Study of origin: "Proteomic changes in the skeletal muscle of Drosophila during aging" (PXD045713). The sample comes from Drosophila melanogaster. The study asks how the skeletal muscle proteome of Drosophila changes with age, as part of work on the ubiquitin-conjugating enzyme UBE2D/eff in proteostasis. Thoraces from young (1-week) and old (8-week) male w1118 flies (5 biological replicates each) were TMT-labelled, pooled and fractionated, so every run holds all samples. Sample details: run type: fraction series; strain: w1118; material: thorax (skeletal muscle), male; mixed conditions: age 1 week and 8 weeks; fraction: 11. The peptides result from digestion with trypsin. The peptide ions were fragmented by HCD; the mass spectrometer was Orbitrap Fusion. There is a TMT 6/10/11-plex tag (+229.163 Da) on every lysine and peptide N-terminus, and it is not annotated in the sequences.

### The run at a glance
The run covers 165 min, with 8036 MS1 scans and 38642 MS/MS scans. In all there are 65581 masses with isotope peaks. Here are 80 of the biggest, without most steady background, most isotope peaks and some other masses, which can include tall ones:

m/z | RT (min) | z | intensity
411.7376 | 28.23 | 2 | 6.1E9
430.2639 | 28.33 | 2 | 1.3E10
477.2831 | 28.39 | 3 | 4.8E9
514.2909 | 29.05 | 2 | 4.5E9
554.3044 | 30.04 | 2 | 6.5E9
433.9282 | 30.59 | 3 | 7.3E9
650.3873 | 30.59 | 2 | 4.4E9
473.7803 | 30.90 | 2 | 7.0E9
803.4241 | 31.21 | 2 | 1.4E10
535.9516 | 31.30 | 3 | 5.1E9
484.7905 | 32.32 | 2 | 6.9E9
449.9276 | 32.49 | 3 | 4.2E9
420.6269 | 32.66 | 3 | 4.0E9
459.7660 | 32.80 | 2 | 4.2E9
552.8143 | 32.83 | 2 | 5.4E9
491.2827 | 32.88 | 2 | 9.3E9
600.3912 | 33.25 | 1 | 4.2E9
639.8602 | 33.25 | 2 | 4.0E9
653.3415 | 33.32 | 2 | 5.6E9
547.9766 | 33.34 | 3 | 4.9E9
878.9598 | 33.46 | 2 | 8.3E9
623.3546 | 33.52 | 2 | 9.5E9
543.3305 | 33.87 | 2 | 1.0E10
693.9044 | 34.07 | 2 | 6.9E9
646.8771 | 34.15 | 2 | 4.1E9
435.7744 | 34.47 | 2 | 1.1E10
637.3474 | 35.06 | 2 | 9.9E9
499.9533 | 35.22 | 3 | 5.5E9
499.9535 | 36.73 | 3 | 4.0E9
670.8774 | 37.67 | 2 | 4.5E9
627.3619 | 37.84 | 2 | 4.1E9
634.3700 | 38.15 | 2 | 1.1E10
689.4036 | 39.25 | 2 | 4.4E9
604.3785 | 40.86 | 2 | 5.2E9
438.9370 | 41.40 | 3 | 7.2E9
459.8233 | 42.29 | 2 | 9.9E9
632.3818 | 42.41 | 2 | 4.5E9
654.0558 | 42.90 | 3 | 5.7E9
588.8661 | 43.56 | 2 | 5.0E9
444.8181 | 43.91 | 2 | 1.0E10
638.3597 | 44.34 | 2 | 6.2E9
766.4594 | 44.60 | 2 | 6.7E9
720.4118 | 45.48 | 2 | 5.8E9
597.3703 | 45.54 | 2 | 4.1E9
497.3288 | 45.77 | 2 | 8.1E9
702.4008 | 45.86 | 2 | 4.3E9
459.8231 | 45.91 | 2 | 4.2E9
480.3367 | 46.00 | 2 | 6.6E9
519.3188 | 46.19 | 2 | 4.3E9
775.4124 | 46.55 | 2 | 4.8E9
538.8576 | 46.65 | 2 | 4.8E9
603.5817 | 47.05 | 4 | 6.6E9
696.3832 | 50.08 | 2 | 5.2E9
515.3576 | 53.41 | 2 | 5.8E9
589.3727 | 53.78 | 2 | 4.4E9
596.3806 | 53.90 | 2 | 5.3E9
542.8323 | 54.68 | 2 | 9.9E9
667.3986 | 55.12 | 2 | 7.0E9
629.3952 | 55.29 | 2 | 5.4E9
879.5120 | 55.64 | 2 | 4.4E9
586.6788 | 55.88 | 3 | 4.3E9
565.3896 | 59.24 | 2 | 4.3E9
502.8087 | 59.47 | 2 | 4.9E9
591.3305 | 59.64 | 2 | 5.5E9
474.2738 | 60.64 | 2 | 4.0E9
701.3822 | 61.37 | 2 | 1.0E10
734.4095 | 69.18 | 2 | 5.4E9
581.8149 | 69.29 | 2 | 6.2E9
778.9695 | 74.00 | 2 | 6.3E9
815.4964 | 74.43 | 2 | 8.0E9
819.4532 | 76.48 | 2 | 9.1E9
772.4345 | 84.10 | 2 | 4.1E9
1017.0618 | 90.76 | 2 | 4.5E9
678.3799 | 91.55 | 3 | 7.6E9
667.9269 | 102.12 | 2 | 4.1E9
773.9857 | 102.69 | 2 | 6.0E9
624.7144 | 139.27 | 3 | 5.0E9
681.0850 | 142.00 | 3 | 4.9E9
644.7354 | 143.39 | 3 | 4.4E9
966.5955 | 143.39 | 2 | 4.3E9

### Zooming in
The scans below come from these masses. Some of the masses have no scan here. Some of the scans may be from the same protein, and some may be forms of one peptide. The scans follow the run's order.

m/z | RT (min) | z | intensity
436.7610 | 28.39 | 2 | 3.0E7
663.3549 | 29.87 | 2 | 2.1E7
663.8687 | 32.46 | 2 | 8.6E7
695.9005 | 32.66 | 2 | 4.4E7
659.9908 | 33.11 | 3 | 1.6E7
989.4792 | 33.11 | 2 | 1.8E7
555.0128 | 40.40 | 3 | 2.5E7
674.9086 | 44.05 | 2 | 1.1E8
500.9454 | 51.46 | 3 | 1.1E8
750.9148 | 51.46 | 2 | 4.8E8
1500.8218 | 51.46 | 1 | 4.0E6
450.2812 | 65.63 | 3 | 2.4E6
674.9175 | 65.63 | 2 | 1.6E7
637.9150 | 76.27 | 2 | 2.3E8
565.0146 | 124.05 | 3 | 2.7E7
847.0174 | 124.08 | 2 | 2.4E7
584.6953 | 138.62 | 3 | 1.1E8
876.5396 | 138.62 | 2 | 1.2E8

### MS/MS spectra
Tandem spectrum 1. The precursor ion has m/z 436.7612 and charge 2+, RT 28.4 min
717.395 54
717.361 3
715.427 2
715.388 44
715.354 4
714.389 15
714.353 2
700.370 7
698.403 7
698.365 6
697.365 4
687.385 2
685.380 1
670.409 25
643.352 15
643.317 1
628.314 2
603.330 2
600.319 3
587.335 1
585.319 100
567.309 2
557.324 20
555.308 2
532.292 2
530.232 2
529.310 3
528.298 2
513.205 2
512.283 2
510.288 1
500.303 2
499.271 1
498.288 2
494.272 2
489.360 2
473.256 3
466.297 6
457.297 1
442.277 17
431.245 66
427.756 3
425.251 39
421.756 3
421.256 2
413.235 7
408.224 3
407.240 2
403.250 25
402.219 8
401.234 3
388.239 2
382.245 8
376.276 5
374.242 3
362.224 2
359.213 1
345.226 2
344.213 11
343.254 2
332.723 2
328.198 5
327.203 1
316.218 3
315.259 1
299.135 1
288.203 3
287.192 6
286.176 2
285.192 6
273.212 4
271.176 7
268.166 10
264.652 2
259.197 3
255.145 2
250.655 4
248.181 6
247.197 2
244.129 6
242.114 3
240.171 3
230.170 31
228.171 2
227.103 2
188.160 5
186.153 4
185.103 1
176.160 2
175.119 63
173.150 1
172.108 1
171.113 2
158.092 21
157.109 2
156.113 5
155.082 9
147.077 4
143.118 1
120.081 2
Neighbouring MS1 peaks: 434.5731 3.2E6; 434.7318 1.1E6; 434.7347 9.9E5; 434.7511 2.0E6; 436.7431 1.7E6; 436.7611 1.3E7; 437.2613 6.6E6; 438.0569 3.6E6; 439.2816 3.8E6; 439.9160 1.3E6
Candidates, best first:
* GGSPGLR	0.99
Annotated peaks: int(GL-28) 143.118 | int(PG) 155.082 | y1-18 157.109 | y1-17 158.092 | int(GL) 171.113 | y1 175.119 | intact tag 230.170 | int(GSP) 242.114 | a1 259.197 | int(PGL) 268.166 | y2-17 271.176 | b1 287.192 | y2 288.203 | int(GSPG) 299.135 | a2 316.218 | y3-17 328.198 | b2 344.213 | y3 345.226 | a3 403.250 | b3-18 413.235 | y4-17 425.251 | parent-18^2 427.756 | b3 431.245 | y4 442.277 | a4 500.303 | b4-18 510.288 | y5-17 512.283 | b4 528.298 | y5 529.310 | a5 557.324 | b5-18 567.309 | b5 585.319 | a6 670.409 | b6 698.403

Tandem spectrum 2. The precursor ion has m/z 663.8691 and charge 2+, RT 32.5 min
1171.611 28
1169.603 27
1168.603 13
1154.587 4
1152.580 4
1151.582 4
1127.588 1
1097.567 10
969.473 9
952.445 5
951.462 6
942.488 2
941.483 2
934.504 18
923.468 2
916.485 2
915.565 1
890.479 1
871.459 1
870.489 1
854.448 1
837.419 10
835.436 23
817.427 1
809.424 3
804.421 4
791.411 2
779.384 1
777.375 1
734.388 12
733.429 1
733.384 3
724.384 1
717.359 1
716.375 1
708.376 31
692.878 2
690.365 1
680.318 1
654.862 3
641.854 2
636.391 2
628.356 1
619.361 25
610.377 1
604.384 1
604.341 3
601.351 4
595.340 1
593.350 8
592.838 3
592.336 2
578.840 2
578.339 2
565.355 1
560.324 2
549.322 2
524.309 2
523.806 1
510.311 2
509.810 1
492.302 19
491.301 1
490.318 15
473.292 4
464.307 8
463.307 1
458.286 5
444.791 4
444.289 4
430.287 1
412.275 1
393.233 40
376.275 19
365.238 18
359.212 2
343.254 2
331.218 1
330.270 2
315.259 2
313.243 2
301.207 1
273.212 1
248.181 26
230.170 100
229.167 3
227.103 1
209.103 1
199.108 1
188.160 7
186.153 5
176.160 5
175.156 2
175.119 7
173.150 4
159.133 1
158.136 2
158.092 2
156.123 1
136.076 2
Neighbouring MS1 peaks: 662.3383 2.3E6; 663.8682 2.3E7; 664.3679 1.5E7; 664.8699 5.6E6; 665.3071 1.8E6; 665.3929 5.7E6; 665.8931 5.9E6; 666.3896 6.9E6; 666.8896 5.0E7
Candidates, best first:
* YVTDENK	0.99
Annotated peaks: Imm-Y 136.076 | intact tag 230.170 | a1 365.238 | y1 376.275 | b1 393.233 | a2 464.307 | y2-17 473.292 | y2 490.318 | b2 492.302 | a3 565.355 | b3 593.350 | y3-18 601.351 | y3 619.361 | parent-18^2 654.862 | b4-18 690.365 | b4 708.376 | y4-18 716.375 | y4-17 717.359 | y4 734.388 | a5 809.424 | y5-18 817.427 | y5 835.436 | b5 837.419 | y6-18 916.485 | a6 923.468 | y6 934.504 | b6 951.462

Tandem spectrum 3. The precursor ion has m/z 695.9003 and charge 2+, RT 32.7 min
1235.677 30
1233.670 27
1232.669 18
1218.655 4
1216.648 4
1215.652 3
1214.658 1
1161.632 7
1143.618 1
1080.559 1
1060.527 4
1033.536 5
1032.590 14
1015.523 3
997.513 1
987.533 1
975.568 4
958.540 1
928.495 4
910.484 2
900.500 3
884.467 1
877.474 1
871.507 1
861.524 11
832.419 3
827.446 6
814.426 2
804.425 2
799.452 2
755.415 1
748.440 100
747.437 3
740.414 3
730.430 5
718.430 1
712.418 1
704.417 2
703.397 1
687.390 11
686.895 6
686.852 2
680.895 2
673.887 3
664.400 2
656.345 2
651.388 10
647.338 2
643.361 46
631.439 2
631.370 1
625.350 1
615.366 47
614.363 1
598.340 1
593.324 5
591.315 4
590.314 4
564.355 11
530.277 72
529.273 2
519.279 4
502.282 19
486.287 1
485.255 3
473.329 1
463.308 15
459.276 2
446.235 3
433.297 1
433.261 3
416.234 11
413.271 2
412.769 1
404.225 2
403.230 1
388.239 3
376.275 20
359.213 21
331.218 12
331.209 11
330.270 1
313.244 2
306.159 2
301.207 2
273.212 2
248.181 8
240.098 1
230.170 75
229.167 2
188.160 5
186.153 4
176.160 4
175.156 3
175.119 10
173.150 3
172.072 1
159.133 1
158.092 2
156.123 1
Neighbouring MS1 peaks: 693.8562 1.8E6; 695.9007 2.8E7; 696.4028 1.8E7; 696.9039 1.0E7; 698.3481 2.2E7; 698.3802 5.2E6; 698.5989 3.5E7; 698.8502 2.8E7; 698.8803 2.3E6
Candidates, best first:
* EGNLPSTSK	0.99
Annotated peaks: int(GN) 172.072 | intact tag 230.170 | a1 331.218 | b1 359.213 | y1 376.275 | a2 388.239 | b2 416.234 | y2 463.308 | a3 502.282 | b3 530.277 | y3 564.355 | a4 615.366 | b4-18 625.350 | b4 643.361 | y4 651.388 | parent-18^2 686.895 | parent-17^2 687.390 | a5 712.418 | y5-18 730.430 | b5 740.414 | y5 748.440 | a6 799.452 | b6 827.446 | y6 861.524 | a7 900.500 | b7-18 910.484 | b7 928.495 | y7-17 958.540 | y7 975.568 | a8 987.533 | b8-18 997.513 | b8 1015.523 | y8 1032.590

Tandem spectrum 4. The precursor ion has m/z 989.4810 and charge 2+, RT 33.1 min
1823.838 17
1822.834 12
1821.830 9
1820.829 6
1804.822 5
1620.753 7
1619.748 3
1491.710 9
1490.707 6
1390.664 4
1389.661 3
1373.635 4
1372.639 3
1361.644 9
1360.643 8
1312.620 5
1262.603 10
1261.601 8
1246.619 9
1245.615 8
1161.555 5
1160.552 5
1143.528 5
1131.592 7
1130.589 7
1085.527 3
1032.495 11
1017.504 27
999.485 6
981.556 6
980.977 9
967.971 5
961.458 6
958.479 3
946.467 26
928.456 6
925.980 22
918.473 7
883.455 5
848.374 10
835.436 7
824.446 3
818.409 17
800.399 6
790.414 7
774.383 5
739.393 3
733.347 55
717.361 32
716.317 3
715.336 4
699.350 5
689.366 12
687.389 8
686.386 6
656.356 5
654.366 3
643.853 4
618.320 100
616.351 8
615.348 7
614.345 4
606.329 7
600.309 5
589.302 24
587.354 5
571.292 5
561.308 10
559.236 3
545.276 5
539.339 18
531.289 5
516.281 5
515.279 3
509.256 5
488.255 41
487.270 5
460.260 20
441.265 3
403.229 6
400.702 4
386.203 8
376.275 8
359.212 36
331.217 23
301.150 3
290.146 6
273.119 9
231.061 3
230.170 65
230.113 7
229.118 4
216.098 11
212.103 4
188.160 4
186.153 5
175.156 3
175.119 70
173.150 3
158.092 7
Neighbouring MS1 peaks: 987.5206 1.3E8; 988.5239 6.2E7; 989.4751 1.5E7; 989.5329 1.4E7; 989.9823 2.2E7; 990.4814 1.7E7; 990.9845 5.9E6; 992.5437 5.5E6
Candidates, best first:
* EETQTQAIDDSQLDR	0.99
Annotated peaks: y1-17 158.092 | y1 175.119 | int(TQ-18) 212.103 | int(SQ) 216.098 | int(ID) 229.118 | int(TQ) 230.113 | intact tag 230.170 | int(DD) 231.061 | y2-17 273.119 | y2 290.146 | int(TQA) 301.150 | a1 331.217 | b1 359.212 | y3-17 386.203 | y3 403.229 | a2 460.260 | b2 488.255 | y4 531.289 | a3 561.308 | b3-18 571.292 | b3 589.302 | y5-18 600.309 | y5 618.320 | a4 689.366 | b4-18 699.350 | y6-18 715.336 | y6-17 716.317 | b4 717.361 | y6 733.347 | a5 790.414 | b5-18 800.399 | b5 818.409 | y7 848.374 | a6 918.473 | b6-18 928.456 | b6 946.467 | y8 961.458 | parent-17^2 980.977 | b7-18 999.485 | b7 1017.504 | y9 1032.495 | b8 1130.589 | b8+i 1131.592 | y10-17 1143.528 | y10 1160.552 | y10+i 1161.555 | b9 1245.615 | b9+i 1246.619 | y11 1261.601 | y11+i 1262.603 | b10 1360.643 | b10+i 1361.644 | y12-17 1372.639 | y12-17+i 1373.635 | y12 1389.661 | y12+i 1390.664 | y13 1490.707 | y13+i 1491.710 | y14 1619.748

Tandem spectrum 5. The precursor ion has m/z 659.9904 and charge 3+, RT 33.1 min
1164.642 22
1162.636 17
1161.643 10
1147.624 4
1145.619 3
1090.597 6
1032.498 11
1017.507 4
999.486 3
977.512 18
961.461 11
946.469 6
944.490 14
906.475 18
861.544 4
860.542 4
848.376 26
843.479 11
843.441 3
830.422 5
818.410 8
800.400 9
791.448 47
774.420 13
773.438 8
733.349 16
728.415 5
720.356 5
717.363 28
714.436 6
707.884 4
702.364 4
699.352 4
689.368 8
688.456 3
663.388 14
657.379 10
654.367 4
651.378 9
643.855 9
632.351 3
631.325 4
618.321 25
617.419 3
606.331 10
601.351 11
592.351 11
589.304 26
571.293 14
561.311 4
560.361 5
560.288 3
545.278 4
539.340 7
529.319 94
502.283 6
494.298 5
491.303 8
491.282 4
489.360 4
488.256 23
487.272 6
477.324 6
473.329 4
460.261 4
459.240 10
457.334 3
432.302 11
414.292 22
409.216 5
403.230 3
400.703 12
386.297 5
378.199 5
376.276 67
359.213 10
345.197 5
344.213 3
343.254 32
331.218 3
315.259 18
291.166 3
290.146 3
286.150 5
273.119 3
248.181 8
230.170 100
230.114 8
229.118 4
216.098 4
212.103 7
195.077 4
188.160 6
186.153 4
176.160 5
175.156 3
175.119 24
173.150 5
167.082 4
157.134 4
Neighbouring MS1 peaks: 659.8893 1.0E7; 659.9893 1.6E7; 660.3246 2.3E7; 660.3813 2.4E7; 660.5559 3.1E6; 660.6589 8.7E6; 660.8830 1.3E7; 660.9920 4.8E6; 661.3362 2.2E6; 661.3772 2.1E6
The same neutral mass as scan 4, at another charge and at about the same time. Recurring here: scan 4's y1, y2, y3, y5, y6, y7, y8 and y9.
Candidates, best first:
* EETQTQAIDDSQLDR	0.99
Annotated peaks: y1 175.119 | intact tag 230.170 | y2-17 273.119 | y2 290.146 | a1 331.218 | b1 359.213 | y3 403.230 | a2 460.261 | b2 488.256 | a3 561.311 | b3-18 571.293 | b3 589.304 | y5 618.321 | a4 689.368 | b4-18 699.352 | b4 717.363 | y6 733.349 | b5-18 800.400 | b5 818.410 | y7 848.376 | b6 946.469 | y8 961.461 | b7 1017.507 | y9 1032.498

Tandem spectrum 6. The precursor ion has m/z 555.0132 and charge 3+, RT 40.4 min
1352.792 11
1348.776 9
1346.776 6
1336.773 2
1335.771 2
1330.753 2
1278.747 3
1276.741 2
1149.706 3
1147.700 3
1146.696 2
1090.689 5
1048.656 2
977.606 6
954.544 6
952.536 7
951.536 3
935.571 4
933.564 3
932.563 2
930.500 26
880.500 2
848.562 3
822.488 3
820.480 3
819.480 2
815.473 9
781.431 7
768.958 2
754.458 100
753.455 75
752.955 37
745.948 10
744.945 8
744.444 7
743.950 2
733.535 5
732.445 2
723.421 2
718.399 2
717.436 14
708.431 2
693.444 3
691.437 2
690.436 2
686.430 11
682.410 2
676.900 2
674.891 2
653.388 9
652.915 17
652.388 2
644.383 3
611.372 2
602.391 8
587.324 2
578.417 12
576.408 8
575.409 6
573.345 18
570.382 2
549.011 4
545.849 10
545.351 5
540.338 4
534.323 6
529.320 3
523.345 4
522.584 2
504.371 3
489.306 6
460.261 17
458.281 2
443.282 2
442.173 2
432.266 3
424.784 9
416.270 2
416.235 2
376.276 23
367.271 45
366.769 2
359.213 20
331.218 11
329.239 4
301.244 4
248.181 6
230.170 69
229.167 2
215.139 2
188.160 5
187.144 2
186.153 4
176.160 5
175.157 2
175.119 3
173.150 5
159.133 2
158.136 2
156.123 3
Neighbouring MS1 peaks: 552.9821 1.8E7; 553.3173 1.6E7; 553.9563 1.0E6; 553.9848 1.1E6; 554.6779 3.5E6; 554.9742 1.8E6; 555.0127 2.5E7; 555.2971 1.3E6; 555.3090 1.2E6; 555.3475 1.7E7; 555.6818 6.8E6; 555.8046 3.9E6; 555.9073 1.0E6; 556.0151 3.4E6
Candidates, best first:
* ETIIEDKK	0.99
Annotated peaks: intact tag 230.170 | a1 331.218 | b1 359.213 | y2^2 367.271 | y1 376.276 | y3-17^2 416.270 | y3^2 424.784 | a2 432.266 | b2 460.261 | y4^2 489.306 | a3 545.351 | y5^2 545.849 | parent-18^3 549.011 | b3 573.345 | y6^2 602.391 | b7^2 644.383 | y7^2 652.915 | b4 686.430 | y2 733.535 | b5 815.473 | y3 848.562 | b6 930.500 | y4 977.606 | y5 1090.689

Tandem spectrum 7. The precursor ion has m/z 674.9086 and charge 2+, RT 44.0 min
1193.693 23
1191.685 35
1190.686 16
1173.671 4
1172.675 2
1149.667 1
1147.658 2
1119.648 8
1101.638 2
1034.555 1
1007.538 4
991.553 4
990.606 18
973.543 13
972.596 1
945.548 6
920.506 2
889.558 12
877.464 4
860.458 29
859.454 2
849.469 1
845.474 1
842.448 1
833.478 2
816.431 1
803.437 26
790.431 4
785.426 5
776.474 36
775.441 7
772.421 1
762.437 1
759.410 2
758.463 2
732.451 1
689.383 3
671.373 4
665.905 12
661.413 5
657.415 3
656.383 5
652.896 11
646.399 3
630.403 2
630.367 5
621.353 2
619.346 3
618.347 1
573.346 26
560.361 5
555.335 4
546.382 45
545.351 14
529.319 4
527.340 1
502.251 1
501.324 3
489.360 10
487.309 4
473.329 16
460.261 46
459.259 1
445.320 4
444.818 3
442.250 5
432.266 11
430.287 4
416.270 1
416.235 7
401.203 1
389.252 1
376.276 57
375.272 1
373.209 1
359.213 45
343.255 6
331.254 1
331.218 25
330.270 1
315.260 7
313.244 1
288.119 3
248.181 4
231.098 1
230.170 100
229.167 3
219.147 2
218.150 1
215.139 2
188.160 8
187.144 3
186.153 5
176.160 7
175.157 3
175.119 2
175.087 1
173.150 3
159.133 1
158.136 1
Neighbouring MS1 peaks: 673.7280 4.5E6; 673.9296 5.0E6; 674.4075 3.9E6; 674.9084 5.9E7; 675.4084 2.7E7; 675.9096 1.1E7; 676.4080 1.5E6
Candidates, best first:
* ETITEGIK	0.99
Annotated peaks: int(TI-28) 187.144 | int(TI) 215.139 | intact tag 230.170 | int(TE) 231.098 | int(TEG) 288.119 | a1 331.218 | b1 359.213 | y1 376.276 | int(ITEG) 401.203 | a2 432.266 | b2-18 442.250 | b2 460.261 | y2 489.360 | a3 545.351 | y3 546.382 | b3-18 555.335 | b3 573.346 | b4-18 656.383 | y4-18 657.415 | parent-18^2 665.905 | y5-18 758.463 | a5 775.441 | y5 776.474 | b5-18 785.426 | b5 803.437 | b6-18 842.448 | b6 860.458 | y6 889.558 | a7 945.548 | y7-18 972.596 | b7 973.543 | y7 990.606

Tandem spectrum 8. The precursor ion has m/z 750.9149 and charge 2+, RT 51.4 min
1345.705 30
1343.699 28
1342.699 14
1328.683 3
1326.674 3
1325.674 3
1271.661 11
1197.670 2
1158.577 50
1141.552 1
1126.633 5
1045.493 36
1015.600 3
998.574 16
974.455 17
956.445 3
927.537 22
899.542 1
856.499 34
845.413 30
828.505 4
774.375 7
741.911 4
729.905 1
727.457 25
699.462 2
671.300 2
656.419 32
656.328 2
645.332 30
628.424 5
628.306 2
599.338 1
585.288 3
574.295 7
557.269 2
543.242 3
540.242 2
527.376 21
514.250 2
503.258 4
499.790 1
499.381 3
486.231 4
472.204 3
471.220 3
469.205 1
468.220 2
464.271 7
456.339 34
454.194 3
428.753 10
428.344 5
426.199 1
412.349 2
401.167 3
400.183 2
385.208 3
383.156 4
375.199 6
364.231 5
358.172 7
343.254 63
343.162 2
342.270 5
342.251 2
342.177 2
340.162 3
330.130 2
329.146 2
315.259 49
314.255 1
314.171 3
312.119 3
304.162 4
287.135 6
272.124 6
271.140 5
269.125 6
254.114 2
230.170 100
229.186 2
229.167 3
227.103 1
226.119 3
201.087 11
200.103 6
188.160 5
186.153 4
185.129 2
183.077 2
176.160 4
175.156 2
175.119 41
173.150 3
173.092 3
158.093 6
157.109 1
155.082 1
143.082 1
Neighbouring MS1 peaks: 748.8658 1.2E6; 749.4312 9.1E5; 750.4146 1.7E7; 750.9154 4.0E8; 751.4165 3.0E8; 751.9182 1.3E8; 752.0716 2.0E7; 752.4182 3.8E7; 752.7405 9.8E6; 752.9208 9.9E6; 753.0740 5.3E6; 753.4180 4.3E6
Candidates, best first:
* ILAEAEAAQAER	0.99
Annotated peaks: int(AA) 143.082 | y1-18 157.109 | y1-17 158.093 | int(AE-28) 173.092 | y1 175.119 | int(AE-18) 183.077 | int(LA) 185.129 | int(AQ) 200.103 | int(AE) 201.087 | intact tag 230.170 | int(AEA-18) 254.114 | int(AAQ) 271.140 | int(AEA) 272.124 | y2-17 287.135 | y2 304.162 | int(EAE-18) 312.119 | int(LAE) 314.171 | a1 315.259 | int(QAE) 329.146 | int(EAE) 330.130 | int(AAQA) 342.177 | int(AEAA) 343.162 | b1 343.254 | y3-17 358.172 | y3 375.199 | int(LAEA) 385.208 | int(EAAQ) 400.183 | int(AEAE) 401.167 | a2 428.344 | b2 456.339 | y4-17 486.231 | a3 499.381 | y4 503.258 | b3 527.376 | y5-17 557.269 | y5 574.295 | y6-17 628.306 | a4 628.424 | y6 645.332 | b4 656.419 | a5 699.462 | b5 727.457 | parent-18^2 741.911 | y7 774.375 | a6 828.505 | y8 845.413 | b6 856.499 | a7 899.542 | b7 927.537 | y9-18 956.445 | y9 974.455 | b8 998.574 | y10 1045.493 | b9 1126.633 | y11-17 1141.552 | y11 1158.577 | b10 1197.670

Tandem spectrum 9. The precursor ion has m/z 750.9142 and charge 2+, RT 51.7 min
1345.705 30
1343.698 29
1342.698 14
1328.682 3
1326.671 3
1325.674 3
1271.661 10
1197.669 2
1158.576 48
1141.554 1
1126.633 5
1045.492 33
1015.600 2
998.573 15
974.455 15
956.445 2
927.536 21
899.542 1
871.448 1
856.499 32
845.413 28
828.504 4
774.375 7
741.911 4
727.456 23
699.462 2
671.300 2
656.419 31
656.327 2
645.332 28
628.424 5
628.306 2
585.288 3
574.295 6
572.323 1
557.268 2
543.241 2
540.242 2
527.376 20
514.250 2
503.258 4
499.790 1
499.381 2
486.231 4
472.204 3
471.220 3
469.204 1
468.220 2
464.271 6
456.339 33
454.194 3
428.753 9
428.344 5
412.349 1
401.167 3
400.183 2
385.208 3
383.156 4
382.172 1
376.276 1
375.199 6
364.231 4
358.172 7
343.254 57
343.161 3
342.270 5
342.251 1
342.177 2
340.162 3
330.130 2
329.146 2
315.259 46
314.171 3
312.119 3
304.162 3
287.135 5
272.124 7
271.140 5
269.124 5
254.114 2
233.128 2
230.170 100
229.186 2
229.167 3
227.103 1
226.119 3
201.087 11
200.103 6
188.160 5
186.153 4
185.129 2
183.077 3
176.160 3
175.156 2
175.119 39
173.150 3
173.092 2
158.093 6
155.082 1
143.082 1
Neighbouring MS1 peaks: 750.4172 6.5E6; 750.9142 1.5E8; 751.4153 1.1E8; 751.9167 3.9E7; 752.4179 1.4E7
Same precursor as scan 8 and at about the same time. Recurring here: that scan's y4, y5, y6, y7, y8, y9, y10 and y11.
Candidates, best first:
* ILAEAEAAQAER	0.99
Annotated peaks: int(AA) 143.082 | y1-17 158.093 | int(AE-28) 173.092 | y1 175.119 | int(AE-18) 183.077 | int(LA) 185.129 | int(AQ) 200.103 | int(AE) 201.087 | intact tag 230.170 | int(AEA-18) 254.114 | int(AAQ) 271.140 | int(AEA) 272.124 | y2-17 287.135 | y2 304.162 | int(EAE-18) 312.119 | int(LAE) 314.171 | a1 315.259 | int(QAE) 329.146 | int(EAE) 330.130 | int(AAQA) 342.177 | int(AEAA) 343.161 | b1 343.254 | y3-17 358.172 | y3 375.199 | int(LAEA) 385.208 | int(EAAQ) 400.183 | int(AEAE) 401.167 | a2 428.344 | b2 456.339 | y4-17 486.231 | a3 499.381 | y4 503.258 | y10-18^2 514.250 | b3 527.376 | y5-17 557.268 | y5 574.295 | y6-17 628.306 | a4 628.424 | y6 645.332 | b4 656.419 | a5 699.462 | b5 727.456 | parent-18^2 741.911 | y7 774.375 | a6 828.504 | y8 845.413 | b6 856.499 | a7 899.542 | b7 927.536 | y9-18 956.445 | y9 974.455 | b8 998.573 | y10 1045.492 | b9 1126.633 | y11-17 1141.554 | y11 1158.576 | b10 1197.669

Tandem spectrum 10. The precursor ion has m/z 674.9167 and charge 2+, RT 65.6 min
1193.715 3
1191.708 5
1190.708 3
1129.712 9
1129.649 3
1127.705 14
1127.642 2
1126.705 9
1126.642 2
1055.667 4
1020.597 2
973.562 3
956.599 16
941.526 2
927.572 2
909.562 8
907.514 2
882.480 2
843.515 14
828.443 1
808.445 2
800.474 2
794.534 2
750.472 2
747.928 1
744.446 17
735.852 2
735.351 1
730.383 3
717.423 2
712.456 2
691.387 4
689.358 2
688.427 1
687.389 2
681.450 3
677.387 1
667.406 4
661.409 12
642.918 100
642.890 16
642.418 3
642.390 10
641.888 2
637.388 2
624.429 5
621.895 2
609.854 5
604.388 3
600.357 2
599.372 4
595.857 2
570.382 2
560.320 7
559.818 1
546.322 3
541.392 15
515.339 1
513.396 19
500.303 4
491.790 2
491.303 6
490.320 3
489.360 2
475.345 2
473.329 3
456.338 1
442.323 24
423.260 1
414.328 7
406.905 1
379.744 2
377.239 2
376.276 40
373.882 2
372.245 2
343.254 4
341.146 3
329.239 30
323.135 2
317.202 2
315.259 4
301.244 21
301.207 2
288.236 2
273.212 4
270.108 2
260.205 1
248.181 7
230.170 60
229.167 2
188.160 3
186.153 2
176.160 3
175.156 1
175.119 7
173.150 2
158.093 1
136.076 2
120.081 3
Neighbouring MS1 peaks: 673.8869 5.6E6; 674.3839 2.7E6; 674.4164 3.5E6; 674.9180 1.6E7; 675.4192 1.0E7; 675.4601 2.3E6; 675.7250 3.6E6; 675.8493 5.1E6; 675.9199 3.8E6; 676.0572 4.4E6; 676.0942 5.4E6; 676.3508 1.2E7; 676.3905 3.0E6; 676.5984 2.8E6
Candidates, best first:
* VIVM(+15.99)GLDK	0.99
Annotated peaks: intact tag 230.170 | a1 301.244 | b1 329.239 | y1 376.276 | a2 414.328 | b2 442.323 | y2 491.303 | a3 513.396 | b3 541.392 | y3 604.388 | b4-64 624.429 | parent-64^2 642.918 | y4 661.409 | b5-64 681.450 | b4 688.427 | y5-64 744.446 | b6-64 794.534 | y5 808.445 | y6-64 843.515 | y6 907.514 | b7-64 909.562 | y7-64 956.599 | b7 973.562 | y7 1020.597

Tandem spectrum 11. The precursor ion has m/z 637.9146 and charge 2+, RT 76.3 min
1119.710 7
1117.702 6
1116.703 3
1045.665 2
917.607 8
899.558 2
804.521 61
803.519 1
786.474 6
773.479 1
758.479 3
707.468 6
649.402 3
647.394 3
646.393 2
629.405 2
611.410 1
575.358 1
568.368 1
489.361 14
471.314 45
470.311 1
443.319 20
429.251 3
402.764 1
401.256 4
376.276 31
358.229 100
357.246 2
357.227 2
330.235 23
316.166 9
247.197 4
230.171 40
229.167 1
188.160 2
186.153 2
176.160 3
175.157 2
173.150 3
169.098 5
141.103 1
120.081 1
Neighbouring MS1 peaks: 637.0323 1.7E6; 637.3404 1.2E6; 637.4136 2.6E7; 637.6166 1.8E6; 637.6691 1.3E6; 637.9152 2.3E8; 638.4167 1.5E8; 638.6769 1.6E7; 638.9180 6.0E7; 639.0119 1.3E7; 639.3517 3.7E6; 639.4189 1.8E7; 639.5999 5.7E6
Candidates, best first:
* QIPAFIK	0.80
* QLPAFLK	0.15
Annotated peaks, assuming the first: Imm-F 120.081 | int(PA-28) 141.103 | int(PA) 169.098 | intact tag 230.171 | int(PAF) 316.166 | a1 330.235 | b1 358.229 | y1 376.276 | y5^2 402.764 | int(IPAF) 429.251 | a2 443.319 | b2 471.314 | y2 489.361 | b3 568.368 | parent-17^2 629.405 | y4 707.468 | a5 758.479 | b5 786.474 | y5 804.521 | b6 899.558 | y6 917.607

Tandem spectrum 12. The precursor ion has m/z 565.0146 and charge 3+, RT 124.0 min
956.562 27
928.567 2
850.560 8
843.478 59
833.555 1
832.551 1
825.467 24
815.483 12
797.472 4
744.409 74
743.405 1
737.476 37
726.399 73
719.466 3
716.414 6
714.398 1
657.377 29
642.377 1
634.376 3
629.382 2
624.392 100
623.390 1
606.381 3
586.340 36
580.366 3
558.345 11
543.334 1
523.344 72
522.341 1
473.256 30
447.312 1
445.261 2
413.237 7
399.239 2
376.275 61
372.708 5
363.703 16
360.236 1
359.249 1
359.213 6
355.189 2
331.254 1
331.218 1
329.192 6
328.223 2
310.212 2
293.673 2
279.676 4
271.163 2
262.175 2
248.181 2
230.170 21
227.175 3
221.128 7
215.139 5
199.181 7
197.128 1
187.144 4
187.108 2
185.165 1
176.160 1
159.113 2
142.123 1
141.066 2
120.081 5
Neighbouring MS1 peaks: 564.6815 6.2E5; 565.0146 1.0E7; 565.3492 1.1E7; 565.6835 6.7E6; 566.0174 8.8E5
Candidates, best first:
* ENIASVLITFK	0.99
Annotated peaks: Imm-F 120.081 | int(SV-28) 159.113 | int(SV) 187.108 | int(IT-28) 187.144 | int(IT-18) 197.128 | int(LI-28) 199.181 | int(IT) 215.139 | int(LI) 227.175 | intact tag 230.170 | y2^2 262.175 | int(LIT-18) 310.212 | int(LIT) 328.223 | a1 331.218 | b1 359.213 | y1-17 359.249 | y4-18^2 360.236 | y1 376.275 | a2 445.261 | b2 473.256 | y2 523.344 | a3 558.345 | b3 586.340 | y3-18 606.381 | y3 624.392 | a4 629.382 | b4 657.377 | a5 716.414 | y4-18 719.466 | b5-18 726.399 | y4 737.476 | b5 744.409 | a6 815.483 | b6-18 825.467 | y5-18 832.551 | y5-18+i 833.555 | b6 843.478 | y5 850.560 | a7 928.567 | b7 956.562

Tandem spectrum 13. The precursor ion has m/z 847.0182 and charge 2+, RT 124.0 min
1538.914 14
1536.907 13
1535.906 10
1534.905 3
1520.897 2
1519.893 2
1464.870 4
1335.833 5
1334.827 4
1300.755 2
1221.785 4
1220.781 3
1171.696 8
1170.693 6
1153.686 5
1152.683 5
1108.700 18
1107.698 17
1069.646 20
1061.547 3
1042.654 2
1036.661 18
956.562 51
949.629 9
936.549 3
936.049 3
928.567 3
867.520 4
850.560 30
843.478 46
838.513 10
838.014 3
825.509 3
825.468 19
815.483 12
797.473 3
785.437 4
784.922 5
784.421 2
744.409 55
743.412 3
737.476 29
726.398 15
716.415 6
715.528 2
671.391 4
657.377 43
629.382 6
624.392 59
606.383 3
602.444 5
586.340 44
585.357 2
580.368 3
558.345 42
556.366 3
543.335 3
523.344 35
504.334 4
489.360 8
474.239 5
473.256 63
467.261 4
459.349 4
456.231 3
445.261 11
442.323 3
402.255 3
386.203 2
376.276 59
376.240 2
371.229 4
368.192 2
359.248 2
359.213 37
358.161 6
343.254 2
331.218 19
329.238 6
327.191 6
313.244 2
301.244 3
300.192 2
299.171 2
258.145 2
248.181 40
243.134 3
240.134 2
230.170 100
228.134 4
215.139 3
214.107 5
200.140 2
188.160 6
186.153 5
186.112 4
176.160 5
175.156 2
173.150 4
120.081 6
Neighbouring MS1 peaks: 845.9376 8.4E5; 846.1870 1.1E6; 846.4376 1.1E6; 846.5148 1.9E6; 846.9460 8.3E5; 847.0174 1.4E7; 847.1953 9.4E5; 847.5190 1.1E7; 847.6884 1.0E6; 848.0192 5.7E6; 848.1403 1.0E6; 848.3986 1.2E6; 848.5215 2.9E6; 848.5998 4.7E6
Same neutral mass as scan 12, in a different charge state and at about the same time. The peaks in common include scan 12's b5, b6, b7, y1, y2, y3, y4 and y5.
Candidates, best first:
* ENIASVLITFK	0.99
Annotated peaks: Imm-F 120.081 | int(NI-28) 200.140 | int(IT) 215.139 | int(NI) 228.134 | intact tag 230.170 | int(ASV-18) 240.134 | int(ASV) 258.145 | int(NIA) 299.171 | int(SVL) 300.192 | a1 331.218 | b1 359.213 | y1-17 359.248 | int(IASV) 371.229 | y1 376.276 | int(NIAS) 386.203 | a2 445.261 | b2-17 456.231 | b2 473.256 | y2 523.344 | a3 558.345 | b3 586.340 | y3-18 606.383 | y3 624.392 | a4 629.382 | b4 657.377 | a5 716.415 | b5-18 726.398 | y4 737.476 | b5 744.409 | a6 815.483 | b6-18 825.468 | parent-18^2 838.014 | parent-17^2 838.513 | b6 843.478 | y5 850.560 | a7 928.567 | y6 949.629 | b7 956.562 | y7 1036.661 | b8 1069.646 | y8 1107.698 | y8+i 1108.700 | b9-18 1152.683 | b9-18+i 1153.686 | b9 1170.693 | b9+i 1171.696 | y9 1220.781 | y9+i 1221.785 | y10 1334.827 | y10+i 1335.833

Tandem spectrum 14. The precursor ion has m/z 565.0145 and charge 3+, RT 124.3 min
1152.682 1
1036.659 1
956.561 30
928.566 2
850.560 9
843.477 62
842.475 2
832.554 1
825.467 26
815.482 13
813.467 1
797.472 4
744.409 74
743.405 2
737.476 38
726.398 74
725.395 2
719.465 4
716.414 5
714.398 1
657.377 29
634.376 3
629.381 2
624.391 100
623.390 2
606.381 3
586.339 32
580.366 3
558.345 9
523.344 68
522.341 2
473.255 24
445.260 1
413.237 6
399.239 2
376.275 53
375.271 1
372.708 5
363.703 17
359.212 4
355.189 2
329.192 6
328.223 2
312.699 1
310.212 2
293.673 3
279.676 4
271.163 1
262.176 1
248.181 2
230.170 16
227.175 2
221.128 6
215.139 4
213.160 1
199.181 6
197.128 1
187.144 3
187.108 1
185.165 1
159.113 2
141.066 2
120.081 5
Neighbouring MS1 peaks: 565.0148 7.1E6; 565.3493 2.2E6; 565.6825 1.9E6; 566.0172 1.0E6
The same neutral mass as scan 13, at another charge and at about the same time. Shared peaks include that scan's b6, b7, y1, y2, y3, y4, y5 and y7.
Candidates, best first:
* ENIASVLITFK	0.99
Annotated peaks: Imm-F 120.081 | int(SV-28) 159.113 | int(VL-28) 185.165 | int(SV) 187.108 | int(IT-28) 187.144 | int(IT-18) 197.128 | int(LI-28) 199.181 | int(VL) 213.160 | int(IT) 215.139 | int(LI) 227.175 | intact tag 230.170 | y2^2 262.176 | int(LIT-18) 310.212 | y3^2 312.699 | int(LIT) 328.223 | b1 359.212 | y1 376.275 | a2 445.260 | b2 473.255 | y2 523.344 | a3 558.345 | b3 586.339 | y3-18 606.381 | y3 624.391 | a4 629.381 | b4 657.377 | a5 716.414 | y4-18 719.465 | b5-18 726.398 | y4 737.476 | b5 744.409 | a6 815.482 | b6-18 825.467 | y5-18 832.554 | b6 843.477 | y5 850.560 | a7 928.566 | b7 956.561 | y7 1036.659 | b9-18 1152.682

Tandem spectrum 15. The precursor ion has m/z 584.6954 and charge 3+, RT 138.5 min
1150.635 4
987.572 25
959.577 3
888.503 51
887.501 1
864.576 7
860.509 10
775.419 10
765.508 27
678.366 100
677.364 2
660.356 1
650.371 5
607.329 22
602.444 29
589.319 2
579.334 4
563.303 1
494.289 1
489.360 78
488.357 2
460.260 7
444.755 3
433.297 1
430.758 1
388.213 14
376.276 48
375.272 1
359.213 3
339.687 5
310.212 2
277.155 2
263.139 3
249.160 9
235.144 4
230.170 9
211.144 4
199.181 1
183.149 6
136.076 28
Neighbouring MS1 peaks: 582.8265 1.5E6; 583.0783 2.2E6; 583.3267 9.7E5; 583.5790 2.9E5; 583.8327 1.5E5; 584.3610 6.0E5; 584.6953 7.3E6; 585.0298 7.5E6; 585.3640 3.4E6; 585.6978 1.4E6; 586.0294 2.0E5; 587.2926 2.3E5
Candidates, best first:
* ETFAPIVYILK	0.99
Annotated peaks: Imm-Y 136.076 | int(PI-28) 183.149 | int(PI) 211.144 | intact tag 230.170 | int(VY-28) 235.144 | int(YI-28) 249.160 | int(VY) 263.139 | int(YI) 277.155 | int(PIV) 310.212 | b1 359.213 | y1 376.276 | b2 460.260 | y2 489.360 | a3 579.334 | b3-18 589.319 | y3 602.444 | b3 607.329 | a4 650.371 | b4-18 660.356 | b4 678.366 | y4 765.508 | b5 775.419 | a6 860.509 | y5 864.576 | b6 888.503 | a7 959.577 | b7 987.572 | b8 1150.635

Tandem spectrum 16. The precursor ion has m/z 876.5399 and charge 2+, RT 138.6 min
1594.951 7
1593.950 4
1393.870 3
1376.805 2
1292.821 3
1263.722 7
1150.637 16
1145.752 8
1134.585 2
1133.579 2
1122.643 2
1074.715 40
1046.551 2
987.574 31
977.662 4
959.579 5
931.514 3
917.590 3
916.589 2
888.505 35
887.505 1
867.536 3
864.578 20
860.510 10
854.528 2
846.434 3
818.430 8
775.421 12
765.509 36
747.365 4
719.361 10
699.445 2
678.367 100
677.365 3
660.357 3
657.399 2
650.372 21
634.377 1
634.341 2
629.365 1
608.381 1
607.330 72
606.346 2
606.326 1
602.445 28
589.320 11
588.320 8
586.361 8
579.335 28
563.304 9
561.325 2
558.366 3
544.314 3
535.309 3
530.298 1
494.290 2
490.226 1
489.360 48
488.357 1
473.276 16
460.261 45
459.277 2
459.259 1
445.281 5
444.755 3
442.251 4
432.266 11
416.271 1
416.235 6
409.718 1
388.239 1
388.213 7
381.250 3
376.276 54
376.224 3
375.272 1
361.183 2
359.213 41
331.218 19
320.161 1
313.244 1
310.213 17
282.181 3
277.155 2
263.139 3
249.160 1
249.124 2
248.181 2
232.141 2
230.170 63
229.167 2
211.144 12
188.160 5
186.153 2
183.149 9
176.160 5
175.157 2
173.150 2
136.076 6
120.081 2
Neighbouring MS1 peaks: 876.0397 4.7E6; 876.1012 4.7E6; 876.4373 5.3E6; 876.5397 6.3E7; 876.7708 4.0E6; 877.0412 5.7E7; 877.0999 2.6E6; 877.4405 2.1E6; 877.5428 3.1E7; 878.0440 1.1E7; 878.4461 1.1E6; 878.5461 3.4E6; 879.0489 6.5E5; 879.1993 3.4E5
The same neutral mass as scan 15, at another charge and at about the same time. Recurring here: scan 15's b6, b7, b8, y1, y2, y3, y4 and y5.
Candidates, best first:
* ETFAPIVYILK	0.99
Annotated peaks: Imm-F 120.081 | Imm-Y 136.076 | int(PI-28) 183.149 | int(PI) 211.144 | intact tag 230.170 | int(TF) 249.124 | int(YI-28) 249.160 | int(VY) 263.139 | int(YI) 277.155 | int(API) 282.181 | int(PIV) 310.213 | int(TFA) 320.161 | a1 331.218 | b1 359.213 | int(IVY) 376.224 | y1 376.276 | int(APIV) 381.250 | a2 432.266 | b2-18 442.251 | b2 460.261 | int(PIVY) 473.276 | y2 489.360 | a3 579.335 | int(PIVYI) 586.361 | b3-18 589.320 | y3 602.445 | b3 607.330 | a4 650.372 | b4-18 660.357 | b4 678.367 | int(PIVYIL) 699.445 | y4 765.509 | b5 775.421 | a6 860.510 | y5 864.578 | parent-18^2 867.536 | b6 888.505 | a7 959.579 | y6 977.662 | b7 987.574 | y7 1074.715 | a8 1122.643 | y8 1145.752 | b8 1150.637 | b9 1263.722 | y9 1292.821 | b10 1376.805 | y10 1393.870
Likely also present: SAAEMVLADDNFSSIVSAVEEGR/3 at m/z 876.10, with y2 232.141 | y3 361.183 | b2 388.239 | b3 459.277 | y4 490.226 | b4 588.320 | b5 719.361 | y7 747.365 | b6 818.430 | y8 846.434 | b7 931.514 | y10 1046.551 | y11 1133.579

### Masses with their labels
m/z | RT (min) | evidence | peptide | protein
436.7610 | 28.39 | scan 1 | GGSPGLR | Lmpt
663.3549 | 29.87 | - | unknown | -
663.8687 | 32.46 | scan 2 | YVTDENK | Diacylglycerol kinase (A0A0B4KHZ4)
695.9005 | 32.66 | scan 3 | EGNLPSTSK | Diacylglycerol kinase (A0A0B4KHZ4)
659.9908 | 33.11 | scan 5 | EETQTQAIDDSQLDR | Lmpt
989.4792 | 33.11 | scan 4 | EETQTQAIDDSQLDR | Lmpt
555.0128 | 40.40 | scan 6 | ETIIEDKK | Diacylglycerol kinase (A0A0B4KHZ4)
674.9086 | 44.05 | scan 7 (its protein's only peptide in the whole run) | ETITEGIK | Mcr (rests on one peptide)
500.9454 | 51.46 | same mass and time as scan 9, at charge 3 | ILAEAEAAQAER | Lmpt
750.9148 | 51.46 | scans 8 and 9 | ILAEAEAAQAER | Lmpt
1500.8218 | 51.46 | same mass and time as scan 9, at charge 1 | ILAEAEAAQAER | Lmpt
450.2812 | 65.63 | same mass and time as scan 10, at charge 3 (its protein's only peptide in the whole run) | VIVM(+15.99)GLDK | Cbp20 (rests on one peptide)
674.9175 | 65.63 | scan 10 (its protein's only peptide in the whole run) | VIVM(+15.99)GLDK | Cbp20 (rests on one peptide)
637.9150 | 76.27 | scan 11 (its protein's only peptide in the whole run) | QIPAFIK (I or L uncertain) | clu (or a close relative) (rests on one peptide)
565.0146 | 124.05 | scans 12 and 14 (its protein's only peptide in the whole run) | ENIASVLITFK | G6pd (rests on one peptide)
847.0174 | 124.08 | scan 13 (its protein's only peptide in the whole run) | ENIASVLITFK | G6pd (rests on one peptide)
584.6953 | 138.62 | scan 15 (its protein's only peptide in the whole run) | ETFAPIVYILK | Aldh7A1 (rests on one peptide)
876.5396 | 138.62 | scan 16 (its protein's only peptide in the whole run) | ETFAPIVYILK | Aldh7A1 (rests on one peptide)

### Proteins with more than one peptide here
- Scans 1, 4, 5, 8 and 9: 3 peptides of Limpet, isoform K (Lmpt, Q7KUQ6). These scans cover residues 254-265, 706-712 and 2049-2063 of its 2147 residues.
- Scans 2, 3 and 6: 3 peptides of Diacylglycerol kinase (Dmel\CG31140, A0A0B4KHZ4). These scans cover residues 139-147, 1053-1059 and 1092-1099 of its 1571 residues.